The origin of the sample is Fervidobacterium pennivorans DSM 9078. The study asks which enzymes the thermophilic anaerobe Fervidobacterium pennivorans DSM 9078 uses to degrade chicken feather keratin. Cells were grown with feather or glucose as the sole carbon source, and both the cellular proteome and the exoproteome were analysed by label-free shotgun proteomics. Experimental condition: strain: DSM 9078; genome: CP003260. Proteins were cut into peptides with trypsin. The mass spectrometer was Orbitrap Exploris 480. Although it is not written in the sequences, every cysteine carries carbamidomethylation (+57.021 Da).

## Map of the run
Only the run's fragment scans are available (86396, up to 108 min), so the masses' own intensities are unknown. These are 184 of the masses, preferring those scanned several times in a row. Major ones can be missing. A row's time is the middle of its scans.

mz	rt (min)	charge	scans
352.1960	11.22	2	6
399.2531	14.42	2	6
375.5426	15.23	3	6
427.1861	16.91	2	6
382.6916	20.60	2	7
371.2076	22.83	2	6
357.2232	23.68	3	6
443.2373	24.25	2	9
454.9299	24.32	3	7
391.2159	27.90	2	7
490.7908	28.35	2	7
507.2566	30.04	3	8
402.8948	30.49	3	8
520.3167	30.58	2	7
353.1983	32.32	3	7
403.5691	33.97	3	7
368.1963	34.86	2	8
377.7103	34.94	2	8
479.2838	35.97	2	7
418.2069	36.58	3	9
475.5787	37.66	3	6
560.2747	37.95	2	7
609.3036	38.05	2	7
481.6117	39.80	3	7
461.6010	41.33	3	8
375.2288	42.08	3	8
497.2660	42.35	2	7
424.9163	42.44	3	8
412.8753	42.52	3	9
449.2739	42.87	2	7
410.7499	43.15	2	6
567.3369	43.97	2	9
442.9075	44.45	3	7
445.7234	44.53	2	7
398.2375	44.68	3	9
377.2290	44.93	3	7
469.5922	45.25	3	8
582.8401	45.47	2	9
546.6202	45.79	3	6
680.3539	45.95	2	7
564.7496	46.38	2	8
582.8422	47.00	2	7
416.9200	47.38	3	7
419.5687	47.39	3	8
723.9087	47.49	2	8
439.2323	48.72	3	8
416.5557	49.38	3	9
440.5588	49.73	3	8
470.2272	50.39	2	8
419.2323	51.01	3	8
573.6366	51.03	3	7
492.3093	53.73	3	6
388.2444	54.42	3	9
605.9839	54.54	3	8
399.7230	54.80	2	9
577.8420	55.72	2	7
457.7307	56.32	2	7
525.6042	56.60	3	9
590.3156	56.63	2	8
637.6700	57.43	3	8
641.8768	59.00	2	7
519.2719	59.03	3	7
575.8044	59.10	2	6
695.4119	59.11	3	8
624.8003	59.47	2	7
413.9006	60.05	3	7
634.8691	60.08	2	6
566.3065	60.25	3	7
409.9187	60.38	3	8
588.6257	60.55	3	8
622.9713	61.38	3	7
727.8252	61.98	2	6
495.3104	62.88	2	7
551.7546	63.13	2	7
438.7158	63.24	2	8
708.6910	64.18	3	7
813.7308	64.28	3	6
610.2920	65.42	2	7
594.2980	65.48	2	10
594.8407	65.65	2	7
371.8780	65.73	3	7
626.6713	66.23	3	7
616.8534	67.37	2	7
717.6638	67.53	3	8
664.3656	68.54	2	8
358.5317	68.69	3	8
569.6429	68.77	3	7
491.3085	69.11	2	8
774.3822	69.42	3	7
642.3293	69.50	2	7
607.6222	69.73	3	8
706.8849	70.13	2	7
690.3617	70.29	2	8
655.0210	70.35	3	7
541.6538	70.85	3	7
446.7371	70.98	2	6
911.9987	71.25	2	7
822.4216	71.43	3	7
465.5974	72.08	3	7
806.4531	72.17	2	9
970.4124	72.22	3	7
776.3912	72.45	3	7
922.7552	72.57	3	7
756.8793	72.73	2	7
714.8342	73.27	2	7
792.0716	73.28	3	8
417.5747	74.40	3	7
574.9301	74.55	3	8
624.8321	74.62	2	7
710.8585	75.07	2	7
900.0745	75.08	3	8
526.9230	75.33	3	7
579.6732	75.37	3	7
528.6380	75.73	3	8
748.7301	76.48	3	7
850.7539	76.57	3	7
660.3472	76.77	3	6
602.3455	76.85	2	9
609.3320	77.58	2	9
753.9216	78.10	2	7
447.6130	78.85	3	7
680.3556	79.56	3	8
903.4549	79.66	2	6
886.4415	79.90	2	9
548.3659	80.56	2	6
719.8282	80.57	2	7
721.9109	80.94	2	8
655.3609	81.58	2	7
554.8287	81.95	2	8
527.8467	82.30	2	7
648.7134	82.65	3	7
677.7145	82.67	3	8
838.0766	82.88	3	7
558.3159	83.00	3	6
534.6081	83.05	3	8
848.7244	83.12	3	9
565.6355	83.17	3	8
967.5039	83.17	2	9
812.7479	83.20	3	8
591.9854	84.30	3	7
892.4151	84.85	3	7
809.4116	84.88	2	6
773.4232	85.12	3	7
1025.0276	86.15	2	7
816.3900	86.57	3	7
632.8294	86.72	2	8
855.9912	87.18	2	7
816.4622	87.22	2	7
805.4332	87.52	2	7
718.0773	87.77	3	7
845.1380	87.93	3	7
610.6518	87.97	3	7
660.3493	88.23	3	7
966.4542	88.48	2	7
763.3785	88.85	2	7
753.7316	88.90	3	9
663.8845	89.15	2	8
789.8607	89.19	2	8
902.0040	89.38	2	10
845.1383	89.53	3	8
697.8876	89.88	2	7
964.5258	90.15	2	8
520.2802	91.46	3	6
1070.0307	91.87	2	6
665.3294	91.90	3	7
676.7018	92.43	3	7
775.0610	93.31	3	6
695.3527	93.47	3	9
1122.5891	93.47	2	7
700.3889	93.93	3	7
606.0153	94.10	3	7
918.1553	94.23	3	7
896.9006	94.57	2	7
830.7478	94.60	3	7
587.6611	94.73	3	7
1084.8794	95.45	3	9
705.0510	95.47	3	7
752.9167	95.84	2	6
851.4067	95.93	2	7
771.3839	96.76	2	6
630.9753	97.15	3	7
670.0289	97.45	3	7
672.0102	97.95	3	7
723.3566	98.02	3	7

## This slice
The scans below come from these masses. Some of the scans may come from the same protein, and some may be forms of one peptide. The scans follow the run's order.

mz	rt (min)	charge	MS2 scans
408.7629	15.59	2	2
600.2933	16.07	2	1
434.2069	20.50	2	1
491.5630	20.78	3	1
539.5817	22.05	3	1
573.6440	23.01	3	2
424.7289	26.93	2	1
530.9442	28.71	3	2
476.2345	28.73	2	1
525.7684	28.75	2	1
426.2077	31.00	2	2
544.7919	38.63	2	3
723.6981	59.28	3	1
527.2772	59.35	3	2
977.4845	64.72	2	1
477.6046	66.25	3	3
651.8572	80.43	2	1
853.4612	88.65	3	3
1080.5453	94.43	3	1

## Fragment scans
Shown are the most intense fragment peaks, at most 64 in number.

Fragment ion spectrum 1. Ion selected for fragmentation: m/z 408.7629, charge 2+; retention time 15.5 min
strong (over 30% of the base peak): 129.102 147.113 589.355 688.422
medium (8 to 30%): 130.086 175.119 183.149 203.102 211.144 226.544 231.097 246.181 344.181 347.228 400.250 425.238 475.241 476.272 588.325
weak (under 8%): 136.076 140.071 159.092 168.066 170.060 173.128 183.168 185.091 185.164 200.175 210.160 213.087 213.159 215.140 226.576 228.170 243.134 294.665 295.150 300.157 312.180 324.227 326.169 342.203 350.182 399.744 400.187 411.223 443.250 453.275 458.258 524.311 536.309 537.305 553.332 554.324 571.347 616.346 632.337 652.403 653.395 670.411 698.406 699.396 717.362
Annotation: {"147.113": "y1", "246.181": "y2", "347.228": "y3", "476.272": "y4", "589.355": "y5", "688.422": "y6", "228.170": "b2", "571.347": "b5", "670.411": "b6", "129.102": "y1-H2O", "130.086": "y1-NH3", "458.258": "y4-H2O", "210.160": "b2-H2O", "211.144": "b2-NH3", "324.227": "b3-NH3", "453.275": "b4-NH3", "553.332": "b5-H2O", "652.403": "b6-H2O", "200.175": "a2", "400.250": "p-NH3++", "185.164": "internal-VI-CO", "203.102": "internal-ET-CO", "213.087": "internal-ET-H2O", "213.159": "internal-VI", "215.140": "internal-IE-CO", "231.097": "internal-ET", "243.134": "internal-IE", "326.169": "internal-IET-H2O", "342.203": "internal-VIE", "344.181": "internal-IET", "443.250": "internal-VIET"}
First choice: KVIETVK
Reliability: firm, 99%
Source protein: Inosine-5'-monophosphate dehydrogenase (guaB, H9UAF1)

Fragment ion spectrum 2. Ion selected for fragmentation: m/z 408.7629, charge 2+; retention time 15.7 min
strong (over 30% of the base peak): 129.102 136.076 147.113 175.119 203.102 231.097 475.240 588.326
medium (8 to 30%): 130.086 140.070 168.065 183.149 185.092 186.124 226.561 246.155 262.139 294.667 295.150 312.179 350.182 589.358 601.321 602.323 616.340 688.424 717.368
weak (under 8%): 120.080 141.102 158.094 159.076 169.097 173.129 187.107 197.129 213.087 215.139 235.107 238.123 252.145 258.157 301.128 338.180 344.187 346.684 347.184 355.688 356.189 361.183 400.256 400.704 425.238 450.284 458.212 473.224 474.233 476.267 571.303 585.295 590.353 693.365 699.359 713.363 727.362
The same precursor as scan 1 and at about the same time. Recurring here: scan 1's y1, y4, y5 and y6.
Annotation: {"147.113": "y1", "476.267": "y4", "589.358": "y5", "688.424": "y6", "129.102": "y1-H2O", "130.086": "y1-NH3", "400.256": "p-NH3++"}
First choice: KVIETVK
Reliability: good, 90%
Source protein: Inosine-5'-monophosphate dehydrogenase (guaB, H9UAF1)

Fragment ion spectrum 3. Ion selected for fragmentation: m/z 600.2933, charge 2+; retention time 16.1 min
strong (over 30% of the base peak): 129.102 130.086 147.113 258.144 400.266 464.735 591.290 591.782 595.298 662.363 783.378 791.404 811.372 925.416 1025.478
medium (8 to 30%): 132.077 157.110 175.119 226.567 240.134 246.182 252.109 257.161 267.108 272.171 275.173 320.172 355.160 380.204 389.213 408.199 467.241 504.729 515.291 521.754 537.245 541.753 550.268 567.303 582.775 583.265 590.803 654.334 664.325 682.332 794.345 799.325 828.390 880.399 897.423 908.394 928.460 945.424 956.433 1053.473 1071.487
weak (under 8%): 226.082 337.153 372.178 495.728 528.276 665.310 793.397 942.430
Annotation: {"147.113": "y1", "275.173": "y2", "389.213": "y3", "320.172": "b2", "467.241": "b3", "595.298": "b4", "682.332": "b5", "811.372": "b6", "925.416": "b7", "1053.473": "b8", "129.102": "y1-H2O", "130.086": "y1-NH3", "257.161": "y2-H2O", "258.144": "y2-NH3", "1025.478": "y8-H2O", "664.325": "b5-H2O", "665.310": "b5-NH3", "794.345": "b6-NH3", "908.394": "b7-NH3", "567.303": "a4", "654.334": "a5", "783.378": "a6", "897.423": "a7", "591.290": "p-H2O++", "591.782": "p-NH3++"}
First choice: RYFQSENQK
Reliability: firm, 99%
Source protein: Inosine-5'-monophosphate dehydrogenase (guaB, H9UAF1)

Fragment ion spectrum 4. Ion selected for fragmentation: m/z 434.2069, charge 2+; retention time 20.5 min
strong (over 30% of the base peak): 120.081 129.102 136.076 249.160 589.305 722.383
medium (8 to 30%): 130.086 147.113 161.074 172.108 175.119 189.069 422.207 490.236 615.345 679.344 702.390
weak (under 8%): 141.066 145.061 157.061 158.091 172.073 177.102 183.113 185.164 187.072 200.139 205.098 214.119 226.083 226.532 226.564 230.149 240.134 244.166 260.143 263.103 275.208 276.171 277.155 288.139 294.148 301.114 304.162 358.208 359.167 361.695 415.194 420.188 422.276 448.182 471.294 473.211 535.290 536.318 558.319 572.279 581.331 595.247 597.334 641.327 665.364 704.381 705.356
Annotation: {"147.113": "y1", "294.148": "y2", "422.207": "y4", "535.290": "y5", "679.344": "y7", "189.069": "b2", "129.102": "y1-H2O", "130.086": "y1-NH3", "230.149": "y2-CH4SO", "358.208": "y4-CH4SO", "471.294": "y5-CH4SO", "615.345": "y7-CH4SO", "161.074": "a2"}
First choice: GMGSIGAM[+15.9949]K
Reliability: good, 90%
Source protein: Inosine-5'-monophosphate dehydrogenase (guaB, H9UAF1)

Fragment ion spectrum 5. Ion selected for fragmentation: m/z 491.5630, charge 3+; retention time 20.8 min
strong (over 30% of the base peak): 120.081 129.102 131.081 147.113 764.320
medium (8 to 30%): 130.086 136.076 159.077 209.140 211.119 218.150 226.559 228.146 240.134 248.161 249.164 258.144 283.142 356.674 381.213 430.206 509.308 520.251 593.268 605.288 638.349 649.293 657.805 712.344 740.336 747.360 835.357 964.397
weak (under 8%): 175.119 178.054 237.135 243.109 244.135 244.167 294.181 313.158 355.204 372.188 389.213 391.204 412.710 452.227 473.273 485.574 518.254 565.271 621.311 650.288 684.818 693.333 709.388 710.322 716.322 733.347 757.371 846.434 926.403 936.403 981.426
Relative to scan 3, this peptide measures about 273.10 Da heavier. Shared peaks include scan 3's y1 and y3. Shifted by that mass: that scan's b2 to 593.268 (b5 here), b3 to 740.336 (b6 here).
Annotation: {"147.113": "y1", "389.213": "y3", "518.254": "y4", "605.288": "y5", "733.347": "y6", "657.805": "y10++", "693.333": "y11++", "159.077": "b2", "430.206": "b4", "593.268": "b5", "740.336": "b6", "129.102": "y1-H2O", "130.086": "y1-NH3", "258.144": "y2-NH3", "372.188": "y3-NH3", "716.322": "y6-NH3", "649.293": "y10-NH3++", "684.818": "y11-NH3++", "131.081": "a2", "565.271": "a5", "712.344": "a6", "120.081": "immonium F", "136.076": "immonium Y"}
First choice: SADRYFQSENQK
Reliability: firm, 99%
Source protein: Inosine-5'-monophosphate dehydrogenase (guaB, H9UAF1)

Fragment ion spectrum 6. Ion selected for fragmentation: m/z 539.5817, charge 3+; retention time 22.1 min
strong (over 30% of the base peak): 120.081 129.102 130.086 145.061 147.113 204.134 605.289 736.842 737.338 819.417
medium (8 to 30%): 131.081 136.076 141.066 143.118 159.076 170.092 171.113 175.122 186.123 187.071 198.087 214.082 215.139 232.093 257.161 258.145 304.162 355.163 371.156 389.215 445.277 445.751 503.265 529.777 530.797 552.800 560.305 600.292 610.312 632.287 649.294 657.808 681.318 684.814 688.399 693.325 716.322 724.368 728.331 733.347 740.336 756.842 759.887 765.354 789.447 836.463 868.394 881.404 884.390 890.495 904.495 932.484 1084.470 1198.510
Relative to scan 5, the neutral mass is about 144.06 Da heavier. The peaks in common include scan 5's y1, y3, y5, y6, y10++ and y11++. Moved by the same mass: scan 5's b6 to 884.390 (b8 here).
Annotation: {"147.113": "y1", "389.215": "y3", "605.289": "y5", "733.347": "y6", "600.292": "y9++", "657.808": "y10++", "693.325": "y11++", "736.842": "y12++", "765.354": "y13++", "145.061": "b2", "232.093": "b3", "884.390": "b8", "129.102": "y1-H2O", "130.086": "y1-NH3", "257.161": "y2-H2O", "258.145": "y2-NH3", "716.322": "y6-NH3", "649.294": "y10-NH3++", "684.814": "y11-NH3++", "728.331": "y12-NH3++", "756.842": "y13-NH3++", "214.082": "b3-H2O", "131.081": "internal-SA-CO", "141.066": "internal-SA-H2O", "159.076": "internal-SA", "187.071": "internal-AD", "120.081": "immonium F", "136.076": "immonium Y", "737.338": "y12++ isotope"}
First choice: SGSADRYFQSENQK
Reliability: firm, 99%
Source protein: Inosine-5'-monophosphate dehydrogenase (guaB, H9UAF1)

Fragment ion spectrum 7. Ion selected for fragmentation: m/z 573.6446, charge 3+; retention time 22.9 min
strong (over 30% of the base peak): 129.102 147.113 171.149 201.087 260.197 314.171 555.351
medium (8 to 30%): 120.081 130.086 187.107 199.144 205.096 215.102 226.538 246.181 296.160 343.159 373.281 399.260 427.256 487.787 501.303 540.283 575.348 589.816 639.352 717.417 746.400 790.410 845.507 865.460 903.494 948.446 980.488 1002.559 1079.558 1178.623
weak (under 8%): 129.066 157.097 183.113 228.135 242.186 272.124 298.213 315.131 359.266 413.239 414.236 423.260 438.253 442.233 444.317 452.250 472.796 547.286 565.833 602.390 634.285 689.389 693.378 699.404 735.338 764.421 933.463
Annotation: {"147.113": "y1", "693.378": "y6", "764.421": "y7", "865.460": "y8", "980.488": "y9", "1079.558": "y10", "540.283": "y10++", "1178.623": "y11", "589.816": "y11++", "639.352": "y12++", "746.400": "y14++", "129.066": "b2", "228.135": "b3", "343.159": "b4", "442.233": "b5", "129.102": "y1-H2O", "130.086": "y1-NH3", "414.236": "a5", "272.124": "internal-GVD", "298.213": "internal-VVV", "314.171": "internal-VDV", "413.239": "internal-VDVV"}
First choice: AGVDVVVVDTAHGHSKK
Reliability: firm, 99%
Source protein: Inosine-5'-monophosphate dehydrogenase (guaB, H9UAF1)

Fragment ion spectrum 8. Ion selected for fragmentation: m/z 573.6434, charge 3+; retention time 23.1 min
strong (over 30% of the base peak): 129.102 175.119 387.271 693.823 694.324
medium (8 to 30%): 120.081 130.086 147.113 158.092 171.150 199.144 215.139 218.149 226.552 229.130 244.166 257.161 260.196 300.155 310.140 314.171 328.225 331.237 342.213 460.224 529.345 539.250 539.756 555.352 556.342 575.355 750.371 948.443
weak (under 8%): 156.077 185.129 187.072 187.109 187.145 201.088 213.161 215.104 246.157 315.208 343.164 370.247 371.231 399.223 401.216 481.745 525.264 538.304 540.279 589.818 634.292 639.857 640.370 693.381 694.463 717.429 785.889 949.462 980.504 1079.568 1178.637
Same precursor as scan 7 and at about the same time. The peaks in common include that scan's b4, y1, y6, y9, y10, y10++, y11 and y11++.
Annotation: {"147.113": "y1", "693.381": "y6", "980.504": "y9", "1079.568": "y10", "540.279": "y10++", "1178.637": "y11", "589.818": "y11++", "343.164": "b4", "640.370": "b7", "129.102": "y1-H2O", "130.086": "y1-NH3", "538.304": "y5-H2O", "481.745": "y9-H2O++"}
First choice: AGVDVVVVDTAHGHSKK
Reliability: good, 90%
Source protein: Inosine-5'-monophosphate dehydrogenase (guaB, H9UAF1)

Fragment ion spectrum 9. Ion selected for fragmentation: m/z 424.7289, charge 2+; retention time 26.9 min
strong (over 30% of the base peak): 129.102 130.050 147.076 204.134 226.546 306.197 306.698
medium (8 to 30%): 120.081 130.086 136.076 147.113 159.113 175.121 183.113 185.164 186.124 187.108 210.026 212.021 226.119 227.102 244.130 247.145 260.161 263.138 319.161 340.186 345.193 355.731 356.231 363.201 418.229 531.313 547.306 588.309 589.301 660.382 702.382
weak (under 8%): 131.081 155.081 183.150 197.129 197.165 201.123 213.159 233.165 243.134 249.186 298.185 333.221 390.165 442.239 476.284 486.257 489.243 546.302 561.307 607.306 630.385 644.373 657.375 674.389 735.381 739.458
Annotation: {"147.076": "y1", "260.161": "y2", "486.257": "y4", "363.201": "b3", "589.301": "b5", "702.382": "b6", "130.050": "y1-NH3", "243.134": "y2-NH3", "183.113": "b2-NH3", "345.193": "b3-H2O", "442.239": "b4-H2O", "561.307": "a5", "674.389": "a6", "340.186": "internal-PEL", "390.165": "internal-YPE", "136.076": "immonium Y"}
First choice: KAYPELQ
Reliability: fair, 70%
Source protein: Inosine-5'-monophosphate dehydrogenase (guaB, H9UAF1), if the peptide is right

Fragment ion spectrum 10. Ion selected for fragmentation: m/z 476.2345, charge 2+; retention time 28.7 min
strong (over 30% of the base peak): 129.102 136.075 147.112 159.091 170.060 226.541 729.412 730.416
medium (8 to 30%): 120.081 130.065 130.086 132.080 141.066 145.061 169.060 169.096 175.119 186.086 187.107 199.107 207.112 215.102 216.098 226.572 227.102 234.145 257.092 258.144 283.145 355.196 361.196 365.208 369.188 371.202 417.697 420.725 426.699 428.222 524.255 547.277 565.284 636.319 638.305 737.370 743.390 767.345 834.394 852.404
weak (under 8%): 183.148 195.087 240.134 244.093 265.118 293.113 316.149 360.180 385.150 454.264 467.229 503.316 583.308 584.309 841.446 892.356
Annotation: {"147.112": "y1", "234.145": "y2", "371.202": "y3", "428.222": "y4", "565.284": "y5", "283.145": "y5++", "636.319": "y6", "737.370": "y7", "369.188": "y7++", "852.404": "y8", "426.699": "y8++", "215.102": "b2", "316.149": "b3", "524.255": "b5", "129.102": "y1-H2O", "130.086": "y1-NH3", "547.277": "y5-H2O", "360.180": "y7-H2O++", "834.394": "y8-H2O", "417.697": "y8-H2O++", "187.107": "a2", "467.229": "p-H2O++"}
First choice: VDTAHGHSK
Reliability: firm, 99%
Source protein: Inosine-5'-monophosphate dehydrogenase (guaB, H9UAF1)

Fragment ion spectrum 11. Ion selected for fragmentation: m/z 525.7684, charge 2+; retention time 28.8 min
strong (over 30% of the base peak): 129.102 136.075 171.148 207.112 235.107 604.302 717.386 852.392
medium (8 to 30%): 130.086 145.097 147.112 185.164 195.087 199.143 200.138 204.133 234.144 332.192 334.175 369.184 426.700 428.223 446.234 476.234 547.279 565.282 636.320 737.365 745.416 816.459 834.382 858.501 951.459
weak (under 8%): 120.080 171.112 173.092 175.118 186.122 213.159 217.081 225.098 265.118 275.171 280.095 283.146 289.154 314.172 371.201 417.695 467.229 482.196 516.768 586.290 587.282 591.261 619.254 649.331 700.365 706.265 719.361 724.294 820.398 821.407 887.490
Relative to scan 10, this peptide measures about 99.07 Da heavier. The peaks in common include scan 10's y4, y5, y5++, y6, y7, y7++, y8 and y8++. Moved by the same mass: that scan's b2 to 314.172 (b3 here).
Annotation: {"147.112": "y1", "234.144": "y2", "371.201": "y3", "428.223": "y4", "565.282": "y5", "283.146": "y5++", "636.320": "y6", "737.365": "y7", "369.184": "y7++", "852.392": "y8", "426.700": "y8++", "951.459": "y9", "476.234": "y9++", "199.143": "b2", "314.172": "b3", "129.102": "y1-H2O", "130.086": "y1-NH3", "719.361": "y7-H2O", "834.382": "y8-H2O", "417.695": "y8-H2O++", "467.229": "y9-H2O++", "171.148": "a2", "145.097": "internal-TA-CO", "173.092": "internal-TA", "195.087": "internal-HG", "217.081": "internal-DT", "225.098": "internal-HS"}
First choice: VVDTAHGHSK
Reliability: firm, 99%
Source protein: Inosine-5'-monophosphate dehydrogenase (guaB, H9UAF1)

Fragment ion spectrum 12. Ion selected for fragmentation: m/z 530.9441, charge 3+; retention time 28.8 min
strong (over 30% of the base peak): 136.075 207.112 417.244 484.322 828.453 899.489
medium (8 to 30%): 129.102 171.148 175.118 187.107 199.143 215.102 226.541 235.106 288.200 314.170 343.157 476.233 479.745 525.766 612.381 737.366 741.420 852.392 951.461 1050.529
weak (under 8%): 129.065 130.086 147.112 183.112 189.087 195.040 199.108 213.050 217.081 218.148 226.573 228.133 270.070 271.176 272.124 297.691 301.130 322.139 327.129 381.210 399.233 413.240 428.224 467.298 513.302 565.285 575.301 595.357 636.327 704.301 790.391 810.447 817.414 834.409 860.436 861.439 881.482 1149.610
Against scan 8, the neutral mass is about 128.10 Da lighter. The peaks in common include that scan's b4 and y1. Moved by the same mass, divided by the ion's charge: that scan's y6 to 565.285 (y5 here), y9 to 852.392 (y8 here), y10 to 951.461 (y9 here), y10++ to 476.233 (y9++ here), y11 to 1050.529 (y10 here).
Annotation: {"147.112": "y1", "428.224": "y4", "565.285": "y5", "737.366": "y7", "852.392": "y8", "951.461": "y9", "476.233": "y9++", "1050.529": "y10", "525.766": "y10++", "575.301": "y11++", "129.065": "b2", "228.133": "b3", "343.157": "b4", "129.102": "y1-H2O", "130.086": "y1-NH3"}
First choice: AGVDVVVVDTAHGHSK
Reliability: firm, 99%
Source protein: Inosine-5'-monophosphate dehydrogenase (guaB, H9UAF1)
Probable second peptide in the scan: YASEQPLVR (2+, m/z 531.78): y1 175.118, b2 235.106, b3 322.139, y4 484.322, y5 612.381, y6 741.420, y7 828.453, y8 899.489

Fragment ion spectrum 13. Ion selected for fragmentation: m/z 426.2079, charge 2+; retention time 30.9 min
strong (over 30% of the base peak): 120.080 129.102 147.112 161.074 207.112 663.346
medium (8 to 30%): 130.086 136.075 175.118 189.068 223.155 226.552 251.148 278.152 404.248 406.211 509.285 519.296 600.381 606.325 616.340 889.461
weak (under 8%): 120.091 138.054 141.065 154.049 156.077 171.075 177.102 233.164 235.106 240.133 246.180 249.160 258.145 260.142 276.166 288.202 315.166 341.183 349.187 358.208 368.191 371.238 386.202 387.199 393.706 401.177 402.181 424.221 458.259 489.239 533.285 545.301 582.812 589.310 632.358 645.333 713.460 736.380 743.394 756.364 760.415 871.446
Relative to scan 4, the neutral mass is about 16.00 Da lighter. The peaks in common include that scan's b2 and y1. Moved by the same mass: scan 4's y2 to 278.152, y4 to 406.211, y5 to 519.296, y7 to 663.346.
Annotation: {"147.112": "y1", "278.152": "y2", "349.187": "y3", "406.211": "y4", "519.296": "y5", "606.325": "y6", "663.346": "y7", "189.068": "b2", "129.102": "y1-H2O", "130.086": "y1-NH3", "260.142": "y2-H2O", "645.333": "y7-H2O", "161.074": "a2", "240.133": "internal-GSI-H2O", "258.145": "internal-GSI", "315.166": "internal-GSIG"}
First choice: GMGSIGAMK
Reliability: firm, 99%
Source protein: Inosine-5'-monophosphate dehydrogenase (guaB, H9UAF1)
Probable second peptide in the scan: IFKEQVESAVK (3+, m/z 426.57): y2 246.180, y4 404.248, y6 632.358, y7 760.415, y8 889.461

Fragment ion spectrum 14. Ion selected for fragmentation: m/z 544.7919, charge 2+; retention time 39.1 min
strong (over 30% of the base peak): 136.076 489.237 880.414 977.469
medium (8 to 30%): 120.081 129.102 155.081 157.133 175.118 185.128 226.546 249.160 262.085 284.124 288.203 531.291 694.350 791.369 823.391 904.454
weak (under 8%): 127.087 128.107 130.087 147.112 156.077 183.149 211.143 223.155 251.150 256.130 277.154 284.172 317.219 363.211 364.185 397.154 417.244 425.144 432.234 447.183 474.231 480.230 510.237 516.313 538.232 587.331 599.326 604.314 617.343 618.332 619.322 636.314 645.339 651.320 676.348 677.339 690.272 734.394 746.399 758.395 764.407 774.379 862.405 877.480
Annotation: {"147.112": "y1", "317.219": "y3", "516.313": "y5", "676.348": "y6", "791.369": "y7", "904.454": "y8", "185.128": "b2", "129.102": "y1-H2O", "130.087": "y1-NH3", "157.133": "a2"}
First choice: AILDCAQVAK
Reliability: good, 90%
Source protein: Inosine-5'-monophosphate dehydrogenase (guaB, H9UAF1)

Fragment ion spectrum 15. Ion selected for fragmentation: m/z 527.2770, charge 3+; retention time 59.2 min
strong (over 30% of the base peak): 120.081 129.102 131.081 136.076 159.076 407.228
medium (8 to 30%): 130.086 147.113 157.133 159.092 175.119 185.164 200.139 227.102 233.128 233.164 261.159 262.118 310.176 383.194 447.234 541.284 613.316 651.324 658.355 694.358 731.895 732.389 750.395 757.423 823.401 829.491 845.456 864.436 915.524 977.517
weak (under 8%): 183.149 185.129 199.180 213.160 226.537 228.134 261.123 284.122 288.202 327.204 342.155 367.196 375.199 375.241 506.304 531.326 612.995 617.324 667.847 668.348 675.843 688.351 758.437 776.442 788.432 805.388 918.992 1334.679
Annotation: {"147.113": "y1", "310.176": "y2", "407.228": "y3", "694.358": "y6", "823.401": "y7", "375.241": "b3", "658.355": "b6", "757.423": "b7", "129.102": "y1-H2O", "130.086": "y1-NH3", "805.388": "y7-H2O", "228.134": "b4-NH3++", "284.122": "internal-PEG", "383.194": "internal-VPEG", "120.081": "immonium F", "136.076": "immonium Y"}
First choice: KFVPEGVEGMVPYK
Reliability: firm, 99%
Source protein: Inosine-5'-monophosphate dehydrogenase (guaB, H9UAF1)

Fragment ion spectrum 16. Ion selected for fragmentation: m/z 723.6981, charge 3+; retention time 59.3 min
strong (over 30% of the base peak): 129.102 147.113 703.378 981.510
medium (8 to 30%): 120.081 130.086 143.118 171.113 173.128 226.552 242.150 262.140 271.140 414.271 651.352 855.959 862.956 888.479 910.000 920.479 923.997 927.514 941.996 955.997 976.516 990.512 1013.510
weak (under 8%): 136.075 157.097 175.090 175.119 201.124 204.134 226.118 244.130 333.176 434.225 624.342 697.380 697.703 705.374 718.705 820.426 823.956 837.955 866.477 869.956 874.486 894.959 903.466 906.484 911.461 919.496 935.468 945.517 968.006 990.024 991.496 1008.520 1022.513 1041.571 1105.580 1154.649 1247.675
Annotation: {"147.113": "y1", "651.352": "y5", "1247.675": "y11", "624.342": "y11++", "911.461": "y17++", "201.124": "b2", "129.102": "y1-H2O", "130.086": "y1-NH3", "173.128": "a2", "120.081": "immonium F", "136.075": "immonium Y"}
First choice: SIFAGTEESPGETVLYQGRK
Reliability: tentative, 45%
Source protein: Inosine-5'-monophosphate dehydrogenase (guaB, H9UAF1), if the peptide is right

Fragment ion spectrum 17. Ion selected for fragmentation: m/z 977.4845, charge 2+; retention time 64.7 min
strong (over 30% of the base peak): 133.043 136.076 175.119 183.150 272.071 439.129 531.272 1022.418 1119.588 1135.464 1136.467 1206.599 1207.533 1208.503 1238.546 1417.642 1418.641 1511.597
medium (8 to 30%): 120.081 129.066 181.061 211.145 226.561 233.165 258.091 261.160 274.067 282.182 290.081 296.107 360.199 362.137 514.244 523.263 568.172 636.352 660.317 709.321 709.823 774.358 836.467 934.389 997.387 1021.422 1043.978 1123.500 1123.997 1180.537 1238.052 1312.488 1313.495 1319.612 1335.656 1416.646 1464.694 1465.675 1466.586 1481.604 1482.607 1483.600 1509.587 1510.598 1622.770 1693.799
Annotation: {"175.119": "y1", "360.199": "y3", "523.263": "y4", "636.352": "y5", "836.467": "y7", "1119.588": "y10", "1206.599": "y11", "1335.656": "y12", "1464.694": "y13", "1622.770": "y15", "1693.799": "y16", "261.160": "b2", "233.165": "a2", "120.081": "immonium F", "136.076": "immonium Y"}
First choice: IFAGTEESPGETVLYQGR
Reliability: firm, 99%
Source protein: Inosine-5'-monophosphate dehydrogenase (guaB, H9UAF1)

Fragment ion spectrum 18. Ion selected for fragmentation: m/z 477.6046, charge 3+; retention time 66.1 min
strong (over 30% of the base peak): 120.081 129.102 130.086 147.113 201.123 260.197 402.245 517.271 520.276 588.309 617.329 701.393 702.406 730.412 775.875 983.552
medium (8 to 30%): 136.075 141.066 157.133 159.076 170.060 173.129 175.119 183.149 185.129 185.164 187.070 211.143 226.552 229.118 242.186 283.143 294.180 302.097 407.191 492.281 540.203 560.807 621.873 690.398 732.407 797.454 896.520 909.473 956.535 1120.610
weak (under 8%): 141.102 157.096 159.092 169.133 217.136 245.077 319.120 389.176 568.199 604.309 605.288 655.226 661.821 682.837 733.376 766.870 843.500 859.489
Annotation: {"175.119": "y1", "402.245": "y4", "517.271": "y5", "588.309": "y6", "701.393": "y7", "407.191": "b3", "520.276": "b4", "617.329": "b5", "730.412": "b6", "843.500": "b7", "797.454": "y8-NH3", "896.520": "b8-H2O", "492.281": "a4", "136.075": "immonium Y"}
First choice: KYDIPIIADGGIR
Reliability: firm, 99%
Source protein: Inosine-5'-monophosphate dehydrogenase (guaB, H9UAF1)

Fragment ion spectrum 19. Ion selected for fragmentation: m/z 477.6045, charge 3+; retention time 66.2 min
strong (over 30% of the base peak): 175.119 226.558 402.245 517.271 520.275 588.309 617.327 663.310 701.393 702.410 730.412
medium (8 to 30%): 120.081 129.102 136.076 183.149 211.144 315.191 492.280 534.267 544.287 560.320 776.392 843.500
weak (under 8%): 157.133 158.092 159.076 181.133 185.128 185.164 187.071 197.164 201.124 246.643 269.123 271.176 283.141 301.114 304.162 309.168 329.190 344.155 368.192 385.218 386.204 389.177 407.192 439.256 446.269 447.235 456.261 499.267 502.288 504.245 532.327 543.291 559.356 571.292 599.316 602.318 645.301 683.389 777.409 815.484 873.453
The same precursor as scan 18 and at about the same time. Shared peaks include that scan's b5, b6, b7, y1, y4, y5, y6 and y7.
Annotation: {"175.119": "y1", "402.245": "y4", "517.271": "y5", "588.309": "y6", "701.393": "y7", "407.192": "b3", "520.275": "b4", "617.327": "b5", "309.168": "b5++", "730.412": "b6", "843.500": "b7", "158.092": "y1-NH3", "271.176": "y2-NH3", "385.218": "y4-NH3", "683.389": "y7-H2O", "389.177": "b3-H2O", "599.316": "b5-H2O", "492.280": "a4", "157.133": "internal-IA-CO", "159.076": "internal-AD-CO", "183.149": "internal-IP-CO", "185.128": "internal-IA", "187.071": "internal-AD", "211.144": "internal-IP", "301.114": "internal-ADGG", "439.256": "internal-DIPI", "136.076": "immonium Y"}
First choice: KYDIPIIADGGIR
Reliability: firm, 99%
Source protein: Inosine-5'-monophosphate dehydrogenase (guaB, H9UAF1)

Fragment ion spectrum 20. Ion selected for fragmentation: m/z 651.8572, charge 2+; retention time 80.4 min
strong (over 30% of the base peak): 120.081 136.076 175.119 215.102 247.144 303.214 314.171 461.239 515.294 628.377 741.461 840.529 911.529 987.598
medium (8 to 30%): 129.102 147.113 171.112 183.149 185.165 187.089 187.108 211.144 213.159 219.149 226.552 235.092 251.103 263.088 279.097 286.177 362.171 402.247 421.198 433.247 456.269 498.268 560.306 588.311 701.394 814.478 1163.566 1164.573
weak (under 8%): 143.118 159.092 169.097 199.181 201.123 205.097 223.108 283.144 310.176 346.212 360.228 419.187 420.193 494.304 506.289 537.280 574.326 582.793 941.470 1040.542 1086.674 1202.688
Relative to scan 19, this peptide measures about 128.09 Da lighter. The peaks in common include that scan's y1, y4, y6 and y7. Moved by the same mass: scan 19's b3 to 279.097 (b2 here).
Annotation: {"175.119": "y1", "402.247": "y4", "588.311": "y6", "701.394": "y7", "814.478": "y8", "911.529": "y9", "456.269": "y9++", "279.097": "b2", "251.103": "a2", "136.076": "immonium Y"}
First choice: YDIPIIADGGIR
Reliability: firm, 98%
Source protein: Inosine-5'-monophosphate dehydrogenase (guaB, H9UAF1)

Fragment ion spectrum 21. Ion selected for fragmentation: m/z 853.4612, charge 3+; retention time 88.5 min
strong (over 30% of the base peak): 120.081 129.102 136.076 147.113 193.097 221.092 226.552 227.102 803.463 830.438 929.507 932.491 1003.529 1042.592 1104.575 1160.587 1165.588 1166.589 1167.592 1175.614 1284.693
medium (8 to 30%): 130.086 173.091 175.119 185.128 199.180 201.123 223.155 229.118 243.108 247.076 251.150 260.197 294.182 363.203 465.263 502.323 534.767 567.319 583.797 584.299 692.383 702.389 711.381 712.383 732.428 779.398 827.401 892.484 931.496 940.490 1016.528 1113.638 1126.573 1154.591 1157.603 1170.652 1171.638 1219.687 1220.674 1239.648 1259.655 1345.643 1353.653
Annotation: {"147.113": "y1", "260.197": "y2", "502.323": "y4", "932.491": "y8", "1003.529": "y9", "1104.575": "y10", "1175.614": "y11", "363.203": "b3", "702.389": "b6", "830.438": "b7", "929.507": "b8", "465.263": "b8++", "1042.592": "b9", "1113.638": "b10", "1170.652": "b11", "1284.693": "b12", "692.383": "b13++", "129.102": "y1-H2O", "130.086": "y1-NH3", "1157.603": "y11-H2O", "173.091": "internal-AT", "185.128": "internal-IA", "227.102": "internal-PE", "243.108": "internal-AGN", "136.076": "immonium Y"}
First choice: KAYPELQVIAGNVATAEATEELIK
Reliability: firm, 99%
Source protein: Inosine-5'-monophosphate dehydrogenase (guaB, H9UAF1)

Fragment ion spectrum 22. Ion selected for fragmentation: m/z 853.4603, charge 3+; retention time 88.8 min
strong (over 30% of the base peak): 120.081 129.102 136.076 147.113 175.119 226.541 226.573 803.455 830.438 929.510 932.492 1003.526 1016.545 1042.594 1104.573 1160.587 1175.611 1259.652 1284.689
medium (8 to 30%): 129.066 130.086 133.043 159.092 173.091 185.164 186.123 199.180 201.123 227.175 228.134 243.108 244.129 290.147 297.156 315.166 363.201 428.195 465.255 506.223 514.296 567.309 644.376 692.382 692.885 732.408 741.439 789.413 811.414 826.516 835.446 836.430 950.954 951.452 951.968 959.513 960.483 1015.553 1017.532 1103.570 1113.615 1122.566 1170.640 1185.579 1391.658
The same precursor as scan 21 and at about the same time. Recurring here: that scan's b11, b12, b13++, y1, y8, y9, y10 and y11.
Annotation: {"147.113": "y1", "732.408": "y6", "803.455": "y7", "932.492": "y8", "1003.526": "y9", "1104.573": "y10", "1175.611": "y11", "363.201": "b3", "830.438": "b7", "929.510": "b8", "465.255": "b8++", "1042.594": "b9", "1113.615": "b10", "1170.640": "b11", "1284.689": "b12", "692.382": "b13++", "129.102": "y1-H2O", "130.086": "y1-NH3", "243.108": "internal-AGN", "244.129": "internal-ATA", "567.309": "internal-PELQV", "136.076": "immonium Y", "692.885": "b13++ isotope"}
First choice: KAYPELQVIAGNVATAEATEELIK
Reliability: firm, 99%
Source protein: Inosine-5'-monophosphate dehydrogenase (guaB, H9UAF1)

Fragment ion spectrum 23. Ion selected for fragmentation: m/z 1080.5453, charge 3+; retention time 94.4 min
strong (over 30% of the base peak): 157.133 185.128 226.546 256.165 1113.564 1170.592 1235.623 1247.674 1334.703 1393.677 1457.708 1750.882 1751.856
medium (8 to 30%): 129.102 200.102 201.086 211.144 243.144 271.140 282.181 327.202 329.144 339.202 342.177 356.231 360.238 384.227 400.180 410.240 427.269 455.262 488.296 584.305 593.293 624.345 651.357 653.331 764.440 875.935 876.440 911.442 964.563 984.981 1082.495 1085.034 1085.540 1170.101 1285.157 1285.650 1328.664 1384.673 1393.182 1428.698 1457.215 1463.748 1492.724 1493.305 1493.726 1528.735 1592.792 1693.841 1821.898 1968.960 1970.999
Annotation: {"360.238": "y3", "488.296": "y4", "651.357": "y5", "764.440": "y6", "964.563": "y8", "1247.674": "y11", "624.345": "y11++", "1334.703": "y12", "1463.748": "y13", "1592.792": "y14", "1693.841": "y15", "1750.882": "y16", "875.935": "y16++", "1821.898": "y17", "911.442": "y17++", "1968.960": "y18", "984.981": "y18++", "1085.034": "y20++", "1113.564": "y21++", "1170.101": "y22++", "1235.623": "y23++", "1285.157": "y24++", "1328.664": "y25++", "1393.182": "y26++", "1428.698": "y27++", "1457.215": "y28++", "1492.724": "y29++", "185.128": "b2", "256.165": "b3", "327.202": "b4", "384.227": "b5", "455.262": "b6", "584.305": "b7", "129.102": "y1-H2O", "1384.673": "y26-NH3++", "653.331": "b8-H2O", "157.133": "a2", "356.231": "a5", "427.269": "a6", "200.102": "internal-AAG", "201.086": "internal-AE", "271.140": "internal-AAGA", "329.144": "internal-AGAE", "876.440": "y16++ isotope", "1085.540": "y20++ isotope", "1285.650": "y24++ isotope", "1393.677": "y26++ isotope", "1457.708": "y28++ isotope"}
First choice: ALAAGAESVMLGSIFAGTEESPGETVLYQGRK
Reliability: firm, 99%
Source protein: Inosine-5'-monophosphate dehydrogenase (guaB, H9UAF1)

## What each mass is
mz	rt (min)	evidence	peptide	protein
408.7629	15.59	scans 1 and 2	KVIETVK	guaB
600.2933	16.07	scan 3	RYFQSENQK	guaB
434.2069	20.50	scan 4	GMGSIGAM[+15.9949]K	guaB
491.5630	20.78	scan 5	SADRYFQSENQK	guaB
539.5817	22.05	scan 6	SGSADRYFQSENQK	guaB
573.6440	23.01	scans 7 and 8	AGVDVVVVDTAHGHSKK	guaB
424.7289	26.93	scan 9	KAYPELQ (uncertain)	guaB, if the peptide is right
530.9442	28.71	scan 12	AGVDVVVVDTAHGHSK	guaB
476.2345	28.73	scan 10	VDTAHGHSK	guaB
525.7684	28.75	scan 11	VVDTAHGHSK	guaB
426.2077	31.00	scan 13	GMGSIGAMK	guaB
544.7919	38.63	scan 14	AILDCAQVAK	guaB
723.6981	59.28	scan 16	SIFAGTEESPGETVLYQGRK (only a guess)	guaB, if the peptide is right
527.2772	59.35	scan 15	KFVPEGVEGMVPYK	guaB
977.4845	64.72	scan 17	IFAGTEESPGETVLYQGR	guaB
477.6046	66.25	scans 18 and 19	KYDIPIIADGGIR	guaB
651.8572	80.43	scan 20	YDIPIIADGGIR	guaB
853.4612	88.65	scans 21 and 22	KAYPELQVIAGNVATAEATEELIK	guaB
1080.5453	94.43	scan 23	ALAAGAESVMLGSIFAGTEESPGETVLYQGRK	guaB

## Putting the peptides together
- Scans 1, 2, 3, 4, 5, 6, 7, 8, 10, 11, 12, 13, 14, 15, 17, 18, 19, 20, 21, 22 and 23: 16 peptides of Inosine-5'-monophosphate dehydrogenase (guaB, H9UAF1). These scans cover residues 258-280, 284-307, 338-360, 368-399 and 405-440 of its 504 residues. Scans 9 and 16 may belong here too.